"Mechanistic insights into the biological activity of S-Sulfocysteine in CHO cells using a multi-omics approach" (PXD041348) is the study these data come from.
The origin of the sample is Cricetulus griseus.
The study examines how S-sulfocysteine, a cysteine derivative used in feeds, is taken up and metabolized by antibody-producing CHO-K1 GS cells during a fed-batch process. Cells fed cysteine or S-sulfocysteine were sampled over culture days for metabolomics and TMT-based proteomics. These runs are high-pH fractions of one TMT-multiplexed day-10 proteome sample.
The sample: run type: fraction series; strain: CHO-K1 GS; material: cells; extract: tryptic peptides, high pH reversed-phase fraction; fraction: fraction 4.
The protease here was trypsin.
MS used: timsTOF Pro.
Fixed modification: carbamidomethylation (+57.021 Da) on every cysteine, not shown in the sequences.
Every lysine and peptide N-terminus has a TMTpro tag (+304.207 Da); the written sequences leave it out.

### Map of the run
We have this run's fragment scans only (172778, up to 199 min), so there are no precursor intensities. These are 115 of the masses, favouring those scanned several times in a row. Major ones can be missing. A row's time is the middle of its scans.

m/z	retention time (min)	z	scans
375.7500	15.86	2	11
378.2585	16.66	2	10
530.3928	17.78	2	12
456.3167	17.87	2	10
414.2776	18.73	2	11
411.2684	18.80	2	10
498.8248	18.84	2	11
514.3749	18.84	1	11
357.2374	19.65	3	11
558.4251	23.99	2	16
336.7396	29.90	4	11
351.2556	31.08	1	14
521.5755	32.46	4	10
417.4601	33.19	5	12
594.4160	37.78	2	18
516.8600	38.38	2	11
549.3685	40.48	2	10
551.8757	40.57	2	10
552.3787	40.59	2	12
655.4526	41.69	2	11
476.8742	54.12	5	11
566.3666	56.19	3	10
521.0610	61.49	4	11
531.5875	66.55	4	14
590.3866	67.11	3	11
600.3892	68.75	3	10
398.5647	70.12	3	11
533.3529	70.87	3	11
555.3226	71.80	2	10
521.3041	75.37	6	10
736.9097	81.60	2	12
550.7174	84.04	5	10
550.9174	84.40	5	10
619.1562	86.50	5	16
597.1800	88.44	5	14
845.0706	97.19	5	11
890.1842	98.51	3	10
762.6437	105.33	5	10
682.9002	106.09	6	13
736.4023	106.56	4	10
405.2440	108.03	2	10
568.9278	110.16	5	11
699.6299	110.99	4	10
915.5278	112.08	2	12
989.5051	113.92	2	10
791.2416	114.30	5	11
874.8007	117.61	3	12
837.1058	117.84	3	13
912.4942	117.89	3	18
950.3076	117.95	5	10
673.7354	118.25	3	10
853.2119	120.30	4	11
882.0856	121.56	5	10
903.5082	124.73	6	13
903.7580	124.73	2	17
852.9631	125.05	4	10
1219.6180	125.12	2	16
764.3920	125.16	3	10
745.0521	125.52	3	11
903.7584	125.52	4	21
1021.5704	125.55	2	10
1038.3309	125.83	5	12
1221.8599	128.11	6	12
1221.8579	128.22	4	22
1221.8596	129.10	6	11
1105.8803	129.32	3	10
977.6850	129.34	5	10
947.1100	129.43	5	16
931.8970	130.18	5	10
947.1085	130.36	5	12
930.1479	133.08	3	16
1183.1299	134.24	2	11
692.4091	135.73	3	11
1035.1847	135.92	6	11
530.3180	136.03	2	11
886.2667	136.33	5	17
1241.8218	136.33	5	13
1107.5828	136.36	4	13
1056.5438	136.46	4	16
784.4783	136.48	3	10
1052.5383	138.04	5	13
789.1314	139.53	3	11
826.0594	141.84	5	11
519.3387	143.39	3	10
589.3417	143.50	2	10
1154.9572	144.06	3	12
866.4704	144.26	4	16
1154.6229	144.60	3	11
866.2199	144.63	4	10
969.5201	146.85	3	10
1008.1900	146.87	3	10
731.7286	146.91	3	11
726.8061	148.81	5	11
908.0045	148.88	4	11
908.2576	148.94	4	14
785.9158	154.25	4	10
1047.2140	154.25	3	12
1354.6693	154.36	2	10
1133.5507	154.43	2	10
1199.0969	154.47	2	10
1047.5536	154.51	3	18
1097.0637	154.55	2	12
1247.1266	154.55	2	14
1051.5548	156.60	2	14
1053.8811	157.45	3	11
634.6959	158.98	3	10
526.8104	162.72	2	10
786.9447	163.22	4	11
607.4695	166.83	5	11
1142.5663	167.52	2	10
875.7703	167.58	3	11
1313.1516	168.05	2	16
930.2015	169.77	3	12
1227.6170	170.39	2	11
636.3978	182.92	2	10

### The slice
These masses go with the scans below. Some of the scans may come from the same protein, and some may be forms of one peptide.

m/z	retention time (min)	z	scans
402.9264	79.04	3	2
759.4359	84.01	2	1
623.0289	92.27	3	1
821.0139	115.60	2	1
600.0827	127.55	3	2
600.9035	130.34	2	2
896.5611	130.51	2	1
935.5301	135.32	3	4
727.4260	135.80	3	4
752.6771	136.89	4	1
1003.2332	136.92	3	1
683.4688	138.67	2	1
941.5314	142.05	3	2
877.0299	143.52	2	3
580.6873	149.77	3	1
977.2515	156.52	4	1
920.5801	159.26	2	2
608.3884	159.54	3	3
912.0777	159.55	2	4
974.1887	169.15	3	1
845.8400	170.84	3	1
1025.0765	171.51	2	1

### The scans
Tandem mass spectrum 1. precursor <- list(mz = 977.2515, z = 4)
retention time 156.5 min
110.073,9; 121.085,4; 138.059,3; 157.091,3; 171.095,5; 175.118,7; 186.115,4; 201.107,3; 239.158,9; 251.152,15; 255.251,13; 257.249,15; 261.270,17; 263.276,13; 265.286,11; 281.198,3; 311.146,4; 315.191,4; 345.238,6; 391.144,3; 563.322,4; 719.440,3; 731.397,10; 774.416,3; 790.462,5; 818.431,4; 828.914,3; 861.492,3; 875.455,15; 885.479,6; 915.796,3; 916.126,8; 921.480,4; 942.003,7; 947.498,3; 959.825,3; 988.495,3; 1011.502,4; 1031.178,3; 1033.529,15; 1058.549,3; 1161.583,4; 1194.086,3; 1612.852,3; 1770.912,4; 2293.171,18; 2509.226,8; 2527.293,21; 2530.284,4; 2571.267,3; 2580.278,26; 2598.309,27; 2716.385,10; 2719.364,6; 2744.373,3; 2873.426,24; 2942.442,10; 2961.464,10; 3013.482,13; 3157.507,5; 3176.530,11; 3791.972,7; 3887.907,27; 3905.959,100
Ranking:
1. SLDVAAMQEAAQHLIGTHDFSAFQSAGSPATSTVR: strong
From: tRNA pseudouridine synthase (H671_2g6112, A0A061IHN9)
Fragment annotation: imm. H (110.07) | y1 (175.12) | int(HL) (251.15) | y5 (563.32) | b4 (719.44) | y7 (731.40) | b5 (790.46) | y8 (818.43) | b13²⁺ (828.91) | b6 (861.49) | y9 (875.46) | b14²⁺ (885.48) | b23³⁺ (915.80) | b23³⁺ isotope (916.13) | b15²⁺ (942.00) | y11 (1033.53) | y12 (1161.58) | y23²⁺ (1194.09) | b19 (2293.17) | b21-H2O (2509.23) | b21 (2527.29) | b22-H2O (2580.28) | b22 (2598.31) | b24 (2873.43) | b25-H2O (2942.44) | b26-H2O (3013.48) | b28-H2O (3157.51) | p (3905.96)

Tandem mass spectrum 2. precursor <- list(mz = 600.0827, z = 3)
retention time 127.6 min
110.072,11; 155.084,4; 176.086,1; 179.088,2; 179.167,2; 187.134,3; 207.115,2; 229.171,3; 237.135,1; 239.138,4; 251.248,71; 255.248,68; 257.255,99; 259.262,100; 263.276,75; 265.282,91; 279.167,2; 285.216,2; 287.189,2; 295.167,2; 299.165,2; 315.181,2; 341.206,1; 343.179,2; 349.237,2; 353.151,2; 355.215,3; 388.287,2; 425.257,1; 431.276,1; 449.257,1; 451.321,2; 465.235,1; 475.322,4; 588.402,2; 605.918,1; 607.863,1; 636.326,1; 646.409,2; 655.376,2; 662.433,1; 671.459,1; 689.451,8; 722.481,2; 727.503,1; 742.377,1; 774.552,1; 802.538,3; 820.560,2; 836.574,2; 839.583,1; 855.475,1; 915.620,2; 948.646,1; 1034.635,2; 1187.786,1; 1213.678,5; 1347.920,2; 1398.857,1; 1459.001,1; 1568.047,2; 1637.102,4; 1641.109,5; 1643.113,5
Ranking:
1. GLLTILKK: strong
From: ADP-ribosylation factor-like protein 2 (Arl2, A0A9J7FT18)
Fragment annotation: y1 (451.32) | b2 (475.32) | b3 (588.40) | y5²⁺ (605.92) | b4 (689.45) | b5 (802.54) | b6 (915.62) | b7 (1347.92)

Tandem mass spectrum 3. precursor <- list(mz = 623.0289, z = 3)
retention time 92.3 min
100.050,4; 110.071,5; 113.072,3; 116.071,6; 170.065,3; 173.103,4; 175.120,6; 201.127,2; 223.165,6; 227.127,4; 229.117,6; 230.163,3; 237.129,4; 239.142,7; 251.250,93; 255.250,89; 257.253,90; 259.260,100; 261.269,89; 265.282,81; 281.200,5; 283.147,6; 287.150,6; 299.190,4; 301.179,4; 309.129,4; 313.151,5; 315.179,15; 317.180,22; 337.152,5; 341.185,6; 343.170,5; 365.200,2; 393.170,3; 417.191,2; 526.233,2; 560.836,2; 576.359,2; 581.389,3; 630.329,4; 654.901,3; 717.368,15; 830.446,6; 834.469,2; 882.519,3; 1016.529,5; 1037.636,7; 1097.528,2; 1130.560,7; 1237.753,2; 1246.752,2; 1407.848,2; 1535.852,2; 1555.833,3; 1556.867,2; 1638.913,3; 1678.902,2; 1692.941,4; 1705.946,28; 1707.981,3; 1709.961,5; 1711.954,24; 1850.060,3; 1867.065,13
Ranking:
1. KNWLSAVNGGGR: strong
From: Ubiquinol-cytochrome-c reductase complex assembly factor 3 (LOC100751590, G3I061)
Fragment annotation: y1 (175.12) | y7 (630.33) | b6²⁺ (654.90) | y8 (717.37) | y9 (830.45) | y10 (1016.53) | b3 (1037.64) | y11 (1130.56) | b5 (1237.75) | b7 (1407.85) | b11 (1692.94) | p (1867.07)

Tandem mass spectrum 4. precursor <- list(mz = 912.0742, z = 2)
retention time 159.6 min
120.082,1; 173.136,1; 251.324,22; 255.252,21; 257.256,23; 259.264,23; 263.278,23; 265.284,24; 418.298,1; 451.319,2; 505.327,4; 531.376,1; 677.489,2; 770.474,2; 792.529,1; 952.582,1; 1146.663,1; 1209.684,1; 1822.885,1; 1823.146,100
Ranking:
1. LLSGGSVLDIIK: strong
From: Serine/threonine-protein kinase OSR1 (Oxsr1, A0A8C2QJ34)
Fragment annotation: b1 (418.30) | y1 (451.32) | b2 (531.38) | y3 (677.49) | y4 (792.53) | b9 (1146.66) | p (1823.15)

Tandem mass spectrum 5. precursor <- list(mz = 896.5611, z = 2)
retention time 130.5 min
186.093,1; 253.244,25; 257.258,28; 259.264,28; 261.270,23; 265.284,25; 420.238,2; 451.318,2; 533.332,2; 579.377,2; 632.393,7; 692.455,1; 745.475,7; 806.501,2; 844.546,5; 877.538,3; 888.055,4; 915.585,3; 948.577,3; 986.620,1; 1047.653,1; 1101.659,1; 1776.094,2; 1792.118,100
Ranking:
1. DLVIVAANLQK: very strong
From: Serine/threonine-protein kinase OSR1 (Oxsr1, A0A8C2QJ34)
Fragment annotation: b1 (420.24) | y1 (451.32) | b2 (533.33) | y2 (579.38) | b3 (632.39) | y3 (692.46) | b4 (745.48) | y4 (806.50) | b5 (844.55) | y5 (877.54) | p-NH3²⁺ (888.06) | b6 (915.59) | y6 (948.58) | b7 (986.62) | y7 (1047.65) | p (1792.12)

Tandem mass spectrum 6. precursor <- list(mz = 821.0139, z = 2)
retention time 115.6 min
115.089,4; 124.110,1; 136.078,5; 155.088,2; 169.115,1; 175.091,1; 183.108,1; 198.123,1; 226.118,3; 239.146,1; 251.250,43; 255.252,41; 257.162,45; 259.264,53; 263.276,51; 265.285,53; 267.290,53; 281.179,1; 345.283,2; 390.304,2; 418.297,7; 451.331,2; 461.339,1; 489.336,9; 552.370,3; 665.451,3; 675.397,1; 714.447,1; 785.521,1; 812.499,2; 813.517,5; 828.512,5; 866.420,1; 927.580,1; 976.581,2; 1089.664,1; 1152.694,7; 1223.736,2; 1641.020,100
Ranking:
1. LAPQVYLTK: strong
From: TLC domain containing 1 (Tlcd1, G3IGI1)
Fragment annotation: imm. Y (136.08) | a1 (390.30) | b1 (418.30) | a2 (461.34) | b2 (489.34) | y2 (552.37) | y3 (665.45) | b4 (714.45) | a5 (785.52) | p-NH3²⁺ (812.50) | b5 (813.52) | y4 (828.51) | y5 (927.58) | b6 (976.58) | b7 (1089.66) | y7 (1152.69) | y8 (1223.74) | p (1641.02)

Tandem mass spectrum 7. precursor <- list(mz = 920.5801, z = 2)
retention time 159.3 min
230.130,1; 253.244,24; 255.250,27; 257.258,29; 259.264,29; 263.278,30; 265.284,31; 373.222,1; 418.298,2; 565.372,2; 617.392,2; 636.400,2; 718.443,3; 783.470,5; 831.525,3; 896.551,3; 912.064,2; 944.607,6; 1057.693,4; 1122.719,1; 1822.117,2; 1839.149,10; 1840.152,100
Ranking:
1. LAGATLLIFANK: strong
From: ADP-ribosylation factor-like protein 2 (Arl2, A0A9J7FT18)
Fragment annotation: b1 (418.30) | b4 (617.39) | y3 (636.40) | b5 (718.44) | y4 (783.47) | b6 (831.53) | y5 (896.55) | p-NH3²⁺ (912.06) | b7 (944.61) | b8 (1057.69) | y7 (1122.72) | p (1840.15)

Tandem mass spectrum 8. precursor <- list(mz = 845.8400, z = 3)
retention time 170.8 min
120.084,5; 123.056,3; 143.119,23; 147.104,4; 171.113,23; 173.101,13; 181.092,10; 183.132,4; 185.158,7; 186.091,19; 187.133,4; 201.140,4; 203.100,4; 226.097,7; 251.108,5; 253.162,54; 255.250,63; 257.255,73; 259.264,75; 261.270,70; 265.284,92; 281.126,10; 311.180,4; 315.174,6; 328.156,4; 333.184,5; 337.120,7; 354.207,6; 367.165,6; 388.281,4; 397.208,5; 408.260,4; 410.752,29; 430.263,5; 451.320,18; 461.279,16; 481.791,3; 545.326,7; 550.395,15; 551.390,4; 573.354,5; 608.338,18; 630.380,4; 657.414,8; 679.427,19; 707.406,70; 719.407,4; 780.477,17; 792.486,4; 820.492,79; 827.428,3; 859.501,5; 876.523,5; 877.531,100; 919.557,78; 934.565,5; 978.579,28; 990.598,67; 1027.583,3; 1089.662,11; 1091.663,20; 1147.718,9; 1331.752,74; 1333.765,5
Ranking:
1. MTAVLVAVGQGILTPTEVK: very strong
From: tRNA pseudouridine synthase (H671_2g6112, A0A061IHN9)
Fragment annotation: int(AV-CO) (143.12) | int(AV) (171.11) | a1 (408.26) | y5-H2O²⁺ (430.26) | y1 (451.32) | b3 (608.34) | y3 (679.43) | b4 (707.41) | y4 (780.48) | b5 (820.49) | y5 (877.53) | b6 (919.56) | y6 (978.58) | b7 (990.60) | b8 (1089.66) | y7 (1091.66)

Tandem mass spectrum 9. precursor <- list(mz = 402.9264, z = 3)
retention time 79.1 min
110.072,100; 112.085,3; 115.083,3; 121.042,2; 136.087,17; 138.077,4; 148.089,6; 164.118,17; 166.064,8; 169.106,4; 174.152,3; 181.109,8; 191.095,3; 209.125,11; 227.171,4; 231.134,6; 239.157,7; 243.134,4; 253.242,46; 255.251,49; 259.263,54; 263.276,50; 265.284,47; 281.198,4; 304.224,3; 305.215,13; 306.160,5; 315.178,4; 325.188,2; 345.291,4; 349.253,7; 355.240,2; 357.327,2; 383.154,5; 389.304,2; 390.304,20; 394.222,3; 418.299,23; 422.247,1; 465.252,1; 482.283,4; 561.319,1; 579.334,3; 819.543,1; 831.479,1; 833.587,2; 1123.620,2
Ranking:
1. LPLPAHVR: strong
From: TLC domain containing 1 (Tlcd1, G3IGI1)
Fragment annotation: imm. H (110.07) | intact tag (305.22) | a1 (390.30) | y3-NH3 (394.22) | b1 (418.30) | y4-NH3 (465.25) | y4 (482.28) | y5 (579.33)

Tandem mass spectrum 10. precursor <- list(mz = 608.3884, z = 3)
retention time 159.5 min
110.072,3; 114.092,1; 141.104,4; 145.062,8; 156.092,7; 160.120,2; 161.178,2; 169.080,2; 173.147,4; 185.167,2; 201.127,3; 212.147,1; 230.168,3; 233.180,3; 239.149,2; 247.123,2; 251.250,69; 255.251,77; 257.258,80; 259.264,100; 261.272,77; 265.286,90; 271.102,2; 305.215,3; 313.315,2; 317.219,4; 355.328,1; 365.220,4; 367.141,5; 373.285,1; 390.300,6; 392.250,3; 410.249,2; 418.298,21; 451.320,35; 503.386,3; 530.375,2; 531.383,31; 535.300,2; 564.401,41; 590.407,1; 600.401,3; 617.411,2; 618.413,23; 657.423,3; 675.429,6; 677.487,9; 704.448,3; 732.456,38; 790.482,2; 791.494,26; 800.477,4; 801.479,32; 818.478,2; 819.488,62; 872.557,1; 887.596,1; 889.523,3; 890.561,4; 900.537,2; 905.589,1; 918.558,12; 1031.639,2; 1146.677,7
Same neutral mass as scan 4, in a different charge state and at about the same time. Recurring here: that scan's b1, b2, b9, y1 and y3.
Ranking:
1. LLSGGSVLDIIK: very strong
From: Serine/threonine-protein kinase OSR1 (Oxsr1, A0A8C2QJ34)
Fragment annotation: intact tag (305.22) | a1 (390.30) | b1 (418.30) | y1 (451.32) | a2 (503.39) | b2 (531.38) | y2 (564.40) | b3-H2O (600.40) | b3 (618.41) | b4-H2O (657.42) | b4 (675.43) | y3 (677.49) | b5 (732.46) | a6 (791.49) | b6-H2O (801.48) | b6 (819.49) | y5-H2O (887.60) | a7 (890.56) | b7-H2O (900.54) | y5 (905.59) | b7 (918.56) | b8 (1031.64) | b9 (1146.68)

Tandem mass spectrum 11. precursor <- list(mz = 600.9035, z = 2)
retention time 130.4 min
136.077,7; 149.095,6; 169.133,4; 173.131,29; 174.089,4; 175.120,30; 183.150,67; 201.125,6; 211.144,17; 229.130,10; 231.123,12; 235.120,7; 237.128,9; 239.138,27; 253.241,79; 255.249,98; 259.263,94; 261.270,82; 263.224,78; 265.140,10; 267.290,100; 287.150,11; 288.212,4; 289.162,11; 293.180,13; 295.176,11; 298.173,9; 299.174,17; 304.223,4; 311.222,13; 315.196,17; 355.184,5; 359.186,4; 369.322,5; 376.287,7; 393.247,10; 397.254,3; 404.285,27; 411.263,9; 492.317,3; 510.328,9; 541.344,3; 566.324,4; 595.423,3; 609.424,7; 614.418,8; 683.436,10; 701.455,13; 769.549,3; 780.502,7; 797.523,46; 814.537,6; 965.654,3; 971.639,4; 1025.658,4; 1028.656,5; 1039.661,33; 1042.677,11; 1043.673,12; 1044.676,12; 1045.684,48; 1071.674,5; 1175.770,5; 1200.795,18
Ranking:
1. VPISLVLR: strong
From: Serine/threonine-protein kinase OSR1 (Oxsr1, A0A8C2QJ34)
Fragment annotation: y1 (175.12) | a1 (376.29) | b1 (404.29) | b3 (614.42) | b4-H2O (683.44) | b4 (701.46) | y7-NH3 (780.50) | y7 (797.52) | b5 (814.54)

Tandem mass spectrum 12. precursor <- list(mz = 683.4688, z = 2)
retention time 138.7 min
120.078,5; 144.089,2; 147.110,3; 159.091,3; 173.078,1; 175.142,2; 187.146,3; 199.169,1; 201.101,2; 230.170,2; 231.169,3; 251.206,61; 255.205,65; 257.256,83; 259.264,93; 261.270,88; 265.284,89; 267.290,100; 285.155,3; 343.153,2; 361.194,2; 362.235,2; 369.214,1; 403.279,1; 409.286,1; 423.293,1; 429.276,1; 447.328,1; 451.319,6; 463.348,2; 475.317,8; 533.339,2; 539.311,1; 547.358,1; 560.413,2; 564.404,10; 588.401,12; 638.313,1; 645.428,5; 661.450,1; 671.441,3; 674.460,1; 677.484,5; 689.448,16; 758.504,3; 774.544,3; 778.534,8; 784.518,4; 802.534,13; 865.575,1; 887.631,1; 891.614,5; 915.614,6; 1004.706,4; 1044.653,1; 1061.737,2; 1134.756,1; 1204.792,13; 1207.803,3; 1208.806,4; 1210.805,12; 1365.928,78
Relative to scan 2, the neutral mass is about 432.30 Da lighter. Recurring here: scan 2's b2, b3, b4, b5, b6 and y1.
Ranking:
1. GLLTILK: weak
2. GLLTLLK: very weak
Leucine and isoleucine cannot be told apart here.
From: ADP-ribosylation factor-like protein 2 (Arl2, A0A9J7FT18)
Fragment annotation for the leading candidate: b1 (362.24) | a2 (447.33) | y1 (451.32) | b2 (475.32) | a3 (560.41) | y2 (564.40) | b3 (588.40) | a4 (661.45) | b4-H2O (671.44) | p-H2O²⁺ (674.46) | y3 (677.48) | b4 (689.45) | y4 (778.53) | b5-H2O (784.52) | b5 (802.53) | y5 (891.61) | b6 (915.61) | y6 (1004.71) | p (1365.93)

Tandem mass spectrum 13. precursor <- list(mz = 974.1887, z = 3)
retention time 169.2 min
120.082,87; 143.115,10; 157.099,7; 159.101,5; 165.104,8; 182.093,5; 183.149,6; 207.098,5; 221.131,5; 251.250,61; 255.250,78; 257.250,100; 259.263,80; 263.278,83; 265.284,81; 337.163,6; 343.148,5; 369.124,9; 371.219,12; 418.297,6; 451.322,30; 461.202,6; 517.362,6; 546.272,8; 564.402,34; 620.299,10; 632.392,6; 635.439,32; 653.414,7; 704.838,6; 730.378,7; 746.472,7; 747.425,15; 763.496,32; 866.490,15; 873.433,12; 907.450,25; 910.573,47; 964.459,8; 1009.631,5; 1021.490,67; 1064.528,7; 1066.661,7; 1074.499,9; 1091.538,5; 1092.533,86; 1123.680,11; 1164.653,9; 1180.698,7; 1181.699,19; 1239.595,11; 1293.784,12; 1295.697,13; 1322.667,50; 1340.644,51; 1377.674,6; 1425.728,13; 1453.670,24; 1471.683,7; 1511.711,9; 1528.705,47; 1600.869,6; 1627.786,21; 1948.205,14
Ranking:
1. IVDDCGGAFTMGVIGGGVFQAIK: very strong
From: Mitochondrial import inner membrane translocase subunit Tim17-B isoform X1 (Timm17b, A0A9J7GN11)
Fragment annotation: imm. F (120.08) | b1 (418.30) | y1 (451.32) | b2 (517.36) | y2 (564.40) | b3 (632.39) | y3 (635.44) | y4-NH3 (746.47) | b4 (747.43) | y4 (763.50) | b5 (907.45) | y5 (910.57) | b6 (964.46) | y6 (1009.63) | b7 (1021.49) | a8 (1064.53) | y7 (1066.66) | b8 (1092.53) | y8 (1123.68) | y9 (1180.70) | b9 (1239.60) | y10 (1293.78) | b10 (1340.64) | b11-H2O (1453.67) | b11 (1471.68) | b12 (1528.71) | b13 (1627.79)

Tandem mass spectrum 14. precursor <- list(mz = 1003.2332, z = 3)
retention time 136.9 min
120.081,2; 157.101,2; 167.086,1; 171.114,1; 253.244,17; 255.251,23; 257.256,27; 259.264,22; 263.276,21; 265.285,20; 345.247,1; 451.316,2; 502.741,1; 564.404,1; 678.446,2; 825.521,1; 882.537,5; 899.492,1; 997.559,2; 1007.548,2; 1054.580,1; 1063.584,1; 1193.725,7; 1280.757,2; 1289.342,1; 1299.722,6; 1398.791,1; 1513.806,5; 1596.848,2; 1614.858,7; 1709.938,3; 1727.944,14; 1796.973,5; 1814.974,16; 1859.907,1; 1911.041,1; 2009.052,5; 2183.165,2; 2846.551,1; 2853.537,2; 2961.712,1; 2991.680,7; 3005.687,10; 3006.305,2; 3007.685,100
Ranking:
1. KFNGEDVDTISPTLGFNIK: very strong
From: ADP-ribosylation factor-like protein 2 (Arl2, A0A9J7FT18)
Fragment annotation: imm. F (120.08) | y1 (451.32) | y2 (564.40) | y3 (678.45) | y4 (825.52) | y5 (882.54) | b11-NH3²⁺ (899.49) | p-NH3³⁺ (997.56) | b14-H2O²⁺ (1054.58) | b14²⁺ (1063.58) | y8 (1193.73) | y9 (1280.76) | b6 (1299.72) | b7 (1398.79) | b8 (1513.81) | b9-H2O (1596.85) | b9 (1614.86) | b10-H2O (1709.94) | b10 (1727.94) | b11-H2O (1796.97) | b11 (1814.97) | b15 (2183.17) | p (3007.69)

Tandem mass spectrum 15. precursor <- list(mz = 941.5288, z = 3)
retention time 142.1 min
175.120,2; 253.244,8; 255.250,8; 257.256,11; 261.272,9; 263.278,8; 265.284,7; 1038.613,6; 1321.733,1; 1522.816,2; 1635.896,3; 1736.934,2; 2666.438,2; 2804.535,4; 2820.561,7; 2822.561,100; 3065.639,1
Ranking:
1. GKEDPWNSITSGALTGAVLAAR: strong
From: Mitochondrial import inner membrane translocase subunit Tim17-B isoform X1 (Timm17b, A0A9J7GN11)
Fragment annotation: y1 (175.12) | b4 (1038.61) | b6 (1321.73) | b8 (1522.82) | b9 (1635.90) | b10 (1736.93) | p (2822.56)

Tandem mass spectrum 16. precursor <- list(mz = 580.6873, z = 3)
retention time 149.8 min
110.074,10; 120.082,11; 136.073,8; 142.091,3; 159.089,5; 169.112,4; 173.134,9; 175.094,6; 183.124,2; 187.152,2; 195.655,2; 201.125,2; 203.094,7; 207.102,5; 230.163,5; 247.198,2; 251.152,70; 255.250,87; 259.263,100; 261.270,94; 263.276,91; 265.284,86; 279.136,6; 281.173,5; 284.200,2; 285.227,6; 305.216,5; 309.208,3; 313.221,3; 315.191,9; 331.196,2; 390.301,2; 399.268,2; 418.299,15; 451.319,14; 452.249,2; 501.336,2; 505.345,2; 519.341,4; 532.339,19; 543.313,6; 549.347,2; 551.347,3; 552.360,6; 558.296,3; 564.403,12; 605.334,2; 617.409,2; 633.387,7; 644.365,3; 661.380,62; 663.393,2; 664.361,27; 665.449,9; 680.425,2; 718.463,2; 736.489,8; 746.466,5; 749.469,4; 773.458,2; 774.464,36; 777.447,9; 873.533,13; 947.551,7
Ranking:
1. INELVMATLK: very strong
From: Ubiquinol-cytochrome-c reductase complex assembly factor 3 (LOC100751590, G3I061)
Fragment annotation: intact tag (305.22) | a1 (390.30) | b1 (418.30) | y1 (451.32) | b2 (532.34) | y2 (564.40) | a3 (633.39) | b3 (661.38) | y3 (665.45) | y4 (736.49) | a4 (746.47) | b4 (774.46) | b5 (873.53)

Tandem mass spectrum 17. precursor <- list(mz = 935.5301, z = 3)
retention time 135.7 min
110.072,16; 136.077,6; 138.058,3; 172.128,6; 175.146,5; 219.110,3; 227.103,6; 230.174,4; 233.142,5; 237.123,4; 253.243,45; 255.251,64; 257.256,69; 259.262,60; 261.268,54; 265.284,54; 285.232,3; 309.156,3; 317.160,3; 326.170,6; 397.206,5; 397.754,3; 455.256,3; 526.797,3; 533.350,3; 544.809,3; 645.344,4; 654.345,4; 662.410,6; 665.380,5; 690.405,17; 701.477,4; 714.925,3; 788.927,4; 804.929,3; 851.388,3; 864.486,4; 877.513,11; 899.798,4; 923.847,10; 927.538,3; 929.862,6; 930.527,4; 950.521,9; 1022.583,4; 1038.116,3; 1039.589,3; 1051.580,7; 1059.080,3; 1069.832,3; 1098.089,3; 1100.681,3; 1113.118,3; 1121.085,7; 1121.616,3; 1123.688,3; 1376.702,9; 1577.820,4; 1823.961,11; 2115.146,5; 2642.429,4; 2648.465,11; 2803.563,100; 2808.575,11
Ranking:
1. SGLQPYTPEVVTQALNTHLK: strong
From: tRNA pseudouridine synthase (H671_2g6112, A0A061IHN9)
Fragment annotation: imm. H (110.07) | imm. Y (136.08) | a4 (662.41) | y9²⁺ (665.38) | b4 (690.41) | y10²⁺ (714.93) | y13²⁺ (877.51) | p-NH3³⁺ (929.86) | b6 (950.52) | b7 (1051.58) | y7 (1100.68) | y17-H2O²⁺ (1113.12) | b18²⁺ (1121.09) | y16 (2115.15)

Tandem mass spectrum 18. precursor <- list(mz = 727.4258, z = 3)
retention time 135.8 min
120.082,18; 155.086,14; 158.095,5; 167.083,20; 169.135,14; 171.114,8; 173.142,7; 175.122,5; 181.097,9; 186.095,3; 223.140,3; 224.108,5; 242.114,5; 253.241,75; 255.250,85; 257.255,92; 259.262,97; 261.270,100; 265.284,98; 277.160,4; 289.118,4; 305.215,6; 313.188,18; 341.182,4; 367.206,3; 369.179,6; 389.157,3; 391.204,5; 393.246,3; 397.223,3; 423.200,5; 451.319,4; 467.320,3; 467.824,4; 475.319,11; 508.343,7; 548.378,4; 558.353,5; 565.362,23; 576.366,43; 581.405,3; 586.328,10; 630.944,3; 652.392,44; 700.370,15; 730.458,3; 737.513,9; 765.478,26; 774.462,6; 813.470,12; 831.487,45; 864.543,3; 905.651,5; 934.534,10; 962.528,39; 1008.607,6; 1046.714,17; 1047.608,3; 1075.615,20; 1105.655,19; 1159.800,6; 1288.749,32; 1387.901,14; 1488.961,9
Ranking:
1. GLTPTGMLPSGVLSGGK: very strong
From: Serine/threonine-protein phosphatase (LOC100752571, A0A9J7H9S5)
Fragment annotation: int(PSG) (242.11) | intact tag (305.22) | int(PSGV) (341.18) | y1 (451.32) | b2 (475.32) | y2 (508.34) | a3 (548.38) | b3-H2O (558.35) | y3 (565.36) | b3 (576.37) | y4 (652.39) | y5 (765.48) | b5 (774.46) | b6-H2O (813.47) | b6 (831.49) | y6 (864.54) | a7 (934.53) | b7 (962.53) | y8 (1008.61) | b8 (1075.62) | y9 (1105.66)
Probable co-eluting peptide: KPVILEVTPGGFDQINPVTNR (4+, m/z 726.42): y5 (586.33) | y6 (700.37) | b4 (1046.71) | b5 (1159.80) | b8 (1488.96)

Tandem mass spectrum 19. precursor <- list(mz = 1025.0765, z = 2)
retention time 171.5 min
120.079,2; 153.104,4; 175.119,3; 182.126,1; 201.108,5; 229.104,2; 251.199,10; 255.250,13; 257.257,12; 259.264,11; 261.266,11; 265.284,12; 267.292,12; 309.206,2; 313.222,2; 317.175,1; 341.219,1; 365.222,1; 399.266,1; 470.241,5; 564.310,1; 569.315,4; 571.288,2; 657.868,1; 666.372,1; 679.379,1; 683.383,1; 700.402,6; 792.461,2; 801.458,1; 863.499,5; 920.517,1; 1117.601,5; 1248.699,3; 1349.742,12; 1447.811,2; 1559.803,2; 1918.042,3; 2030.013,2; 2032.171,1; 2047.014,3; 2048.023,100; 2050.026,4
Ranking: none found

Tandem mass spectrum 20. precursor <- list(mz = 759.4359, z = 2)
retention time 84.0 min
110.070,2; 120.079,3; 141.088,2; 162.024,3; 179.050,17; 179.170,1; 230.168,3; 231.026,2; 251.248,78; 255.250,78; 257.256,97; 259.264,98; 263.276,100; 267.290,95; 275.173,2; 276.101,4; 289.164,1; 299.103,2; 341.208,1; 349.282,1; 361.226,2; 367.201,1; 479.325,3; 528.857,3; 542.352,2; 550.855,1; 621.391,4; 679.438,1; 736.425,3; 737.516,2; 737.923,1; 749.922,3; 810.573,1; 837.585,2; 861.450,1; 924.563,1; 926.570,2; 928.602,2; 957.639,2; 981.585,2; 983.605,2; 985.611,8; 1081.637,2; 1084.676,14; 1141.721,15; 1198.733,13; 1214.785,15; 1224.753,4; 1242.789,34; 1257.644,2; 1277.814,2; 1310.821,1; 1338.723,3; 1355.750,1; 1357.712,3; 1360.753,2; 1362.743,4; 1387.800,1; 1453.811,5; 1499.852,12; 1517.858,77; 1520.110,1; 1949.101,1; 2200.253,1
Ranking:
1. KTFVGTPC: weak
From: Serine/threonine-protein kinase OSR1 (Oxsr1, A0A8C2QJ34), if the peptide is right
Fragment annotation: imm. F (120.08) | y1 (179.05) | y2 (276.10) | b1 (737.52) | a2 (810.57) | a3 (957.64) | b5 (1141.72) | b6-H2O (1224.75) | p (1517.86)

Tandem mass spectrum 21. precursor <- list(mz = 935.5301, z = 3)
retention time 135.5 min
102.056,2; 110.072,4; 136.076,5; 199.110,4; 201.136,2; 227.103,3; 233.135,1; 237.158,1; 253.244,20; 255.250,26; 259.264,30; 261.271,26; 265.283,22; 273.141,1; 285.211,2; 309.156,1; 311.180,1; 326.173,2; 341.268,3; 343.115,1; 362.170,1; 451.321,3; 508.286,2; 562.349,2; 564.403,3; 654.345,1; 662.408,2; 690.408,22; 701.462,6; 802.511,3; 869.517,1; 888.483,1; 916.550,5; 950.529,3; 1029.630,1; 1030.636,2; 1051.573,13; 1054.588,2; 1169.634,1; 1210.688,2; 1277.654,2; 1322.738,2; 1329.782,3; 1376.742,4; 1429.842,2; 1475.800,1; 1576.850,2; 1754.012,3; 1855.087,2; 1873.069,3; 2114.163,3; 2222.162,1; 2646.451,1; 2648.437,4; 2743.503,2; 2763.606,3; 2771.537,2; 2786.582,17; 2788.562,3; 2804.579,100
The same precursor as scan 17 and at about the same time. Recurring here: scan 17's b4, b6 and b7.
Ranking:
1. SGLQPYTPEVVTQALNTHLK: very strong
From: tRNA pseudouridine synthase (H671_2g6112, A0A061IHN9)
Fragment annotation: imm. E (102.06) | imm. H (110.07) | imm. Y (136.08) | int(PEV) (326.17) | int(PYT) (362.17) | y1 (451.32) | b3 (562.35) | y2 (564.40) | int(PEVVTQ) (654.35) | b4 (690.41) | y3 (701.46) | y4 (802.51) | y5 (916.55) | b6 (950.53) | y6 (1029.63) | b7 (1051.57) | b9 (1277.65) | y9 (1329.78) | b10 (1376.74) | b11 (1475.80) | b12 (1576.85) | y13 (1754.01) | y14 (1855.09) | p (2804.58)

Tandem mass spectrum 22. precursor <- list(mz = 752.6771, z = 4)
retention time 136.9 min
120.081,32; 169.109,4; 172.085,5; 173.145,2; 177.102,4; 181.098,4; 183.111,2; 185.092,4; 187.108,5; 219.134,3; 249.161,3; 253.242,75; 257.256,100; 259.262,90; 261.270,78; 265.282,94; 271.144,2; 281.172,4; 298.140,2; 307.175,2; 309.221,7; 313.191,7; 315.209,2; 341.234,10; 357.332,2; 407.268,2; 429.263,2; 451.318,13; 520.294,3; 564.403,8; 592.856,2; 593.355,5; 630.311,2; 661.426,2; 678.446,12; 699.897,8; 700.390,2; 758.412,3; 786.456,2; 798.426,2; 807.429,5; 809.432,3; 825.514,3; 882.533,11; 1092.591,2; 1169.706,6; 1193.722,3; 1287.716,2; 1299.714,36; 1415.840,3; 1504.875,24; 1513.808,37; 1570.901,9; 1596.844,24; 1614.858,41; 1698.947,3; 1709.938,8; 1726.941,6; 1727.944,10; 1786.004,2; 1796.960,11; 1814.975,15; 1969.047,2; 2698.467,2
Same neutral mass as scan 14, in a different charge state and at about the same time. Shared peaks include that scan's b10, b11, y1, y2, y3, y4, y5 and y8.
Ranking:
1. KFNGEDVDTISPTLGFNIK: very strong
From: ADP-ribosylation factor-like protein 2 (Arl2, A0A9J7FT18)
Fragment annotation: imm. F (120.08) | y1 (451.32) | y2 (564.40) | y3-NH3 (661.43) | y3 (678.45) | b7²⁺ (699.90) | y4 (825.51) | y5 (882.53) | y8 (1193.72) | b6 (1299.71) | b8 (1513.81) | b9-H2O (1596.84) | b9 (1614.86) | b10-H2O (1709.94) | b10 (1727.94) | b11-H2O (1796.96) | b11 (1814.98)

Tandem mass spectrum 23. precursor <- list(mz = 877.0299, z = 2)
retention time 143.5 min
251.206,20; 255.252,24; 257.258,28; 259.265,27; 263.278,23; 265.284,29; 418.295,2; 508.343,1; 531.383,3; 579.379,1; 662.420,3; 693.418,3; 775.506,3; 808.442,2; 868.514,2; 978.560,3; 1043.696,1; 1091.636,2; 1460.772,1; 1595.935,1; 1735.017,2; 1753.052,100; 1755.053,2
Ranking:
1. LLMLGLDNAGK: strong
From: ADP-ribosylation factor-like protein 2 (Arl2, A0A9J7FT18)
Fragment annotation: b1 (418.30) | y2 (508.34) | b2 (531.38) | y3 (579.38) | b3 (662.42) | y4 (693.42) | b4 (775.51) | y5 (808.44) | p-NH3²⁺ (868.51) | y7 (978.56) | y8 (1091.64) | p (1753.05)

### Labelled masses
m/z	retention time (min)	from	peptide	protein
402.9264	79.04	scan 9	LPLPAHVR	Tlcd1
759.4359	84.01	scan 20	KTFVGTPC (only a guess)	Oxsr1, if the peptide is right
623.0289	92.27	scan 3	KNWLSAVNGGGR	Ubiquinol-cytochrome-c reductase complex assembly factor 3 (G3I061)
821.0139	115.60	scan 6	LAPQVYLTK	Tlcd1
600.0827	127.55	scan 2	GLLTILKK	Arl2
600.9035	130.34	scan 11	VPISLVLR	Oxsr1
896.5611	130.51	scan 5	DLVIVAANLQK	Oxsr1
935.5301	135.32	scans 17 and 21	SGLQPYTPEVVTQALNTHLK	tRNA pseudouridine synthase (A0A061IHN9)
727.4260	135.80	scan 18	GLTPTGMLPSGVLSGGK	Serine/threonine-protein phosphatase (A0A9J7H9S5)
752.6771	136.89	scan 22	KFNGEDVDTISPTLGFNIK	Arl2
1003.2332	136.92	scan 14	KFNGEDVDTISPTLGFNIK	Arl2
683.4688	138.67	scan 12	GLLTILK (I or L uncertain)	Arl2
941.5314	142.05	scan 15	GKEDPWNSITSGALTGAVLAAR	Timm17b
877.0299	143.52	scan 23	LLMLGLDNAGK	Arl2
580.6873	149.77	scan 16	INELVMATLK	Ubiquinol-cytochrome-c reductase complex assembly factor 3 (G3I061)
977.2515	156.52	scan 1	SLDVAAMQEAAQHLIGTHDFSAFQSAGSPATSTVR	tRNA pseudouridine synthase (A0A061IHN9)
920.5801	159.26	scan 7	LAGATLLIFANK	Arl2
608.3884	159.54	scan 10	LLSGGSVLDIIK	Oxsr1
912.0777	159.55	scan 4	LLSGGSVLDIIK	Oxsr1
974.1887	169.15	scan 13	IVDDCGGAFTMGVIGGGVFQAIK	Timm17b
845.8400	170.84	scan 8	MTAVLVAVGQGILTPTEVK	tRNA pseudouridine synthase (A0A061IHN9)
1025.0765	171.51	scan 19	unknown	-

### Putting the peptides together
- Scans 1, 8, 17 and 21: 3 peptides of tRNA pseudouridine synthase (H671_2g6112, A0A061IHN9). These scans cover residues 111-130, 186-220 and 264-282 of its 348 residues.
- Scans 2, 7, 12, 14, 22 and 23: 5 peptides of ADP-ribosylation factor-like protein 2 (Arl2, A0A9J7FT18). These scans cover residues 2-9, 19-29, 35-53 and 124-135 of its 193 residues.
- Scans 3 and 16: 2 peptides of Ubiquinol-cytochrome-c reductase complex assembly factor 3 (LOC100751590, G3I061). These scans cover residues 56-65 and 78-89 of its 91 residues.
- Scans 4, 5, 10 and 11: 3 peptides of Serine/threonine-protein kinase OSR1 (Oxsr1, A0A8C2QJ34). These scans cover residues 94-105, 432-439 and 478-488 of its 527 residues. Scan 20 may belong here too.
- Scans 6 and 9: 2 peptides of TLC domain containing 1 (Tlcd1, G3IGI1). These scans cover residues 29-36 and 184-192 of its 247 residues.
- Scans 13 and 15: 2 peptides of Mitochondrial import inner membrane translocase subunit Tim17-B isoform X1 (Timm17b, A0A9J7GN11). These scans cover residues 40-62 and 112-133 of its 199 residues.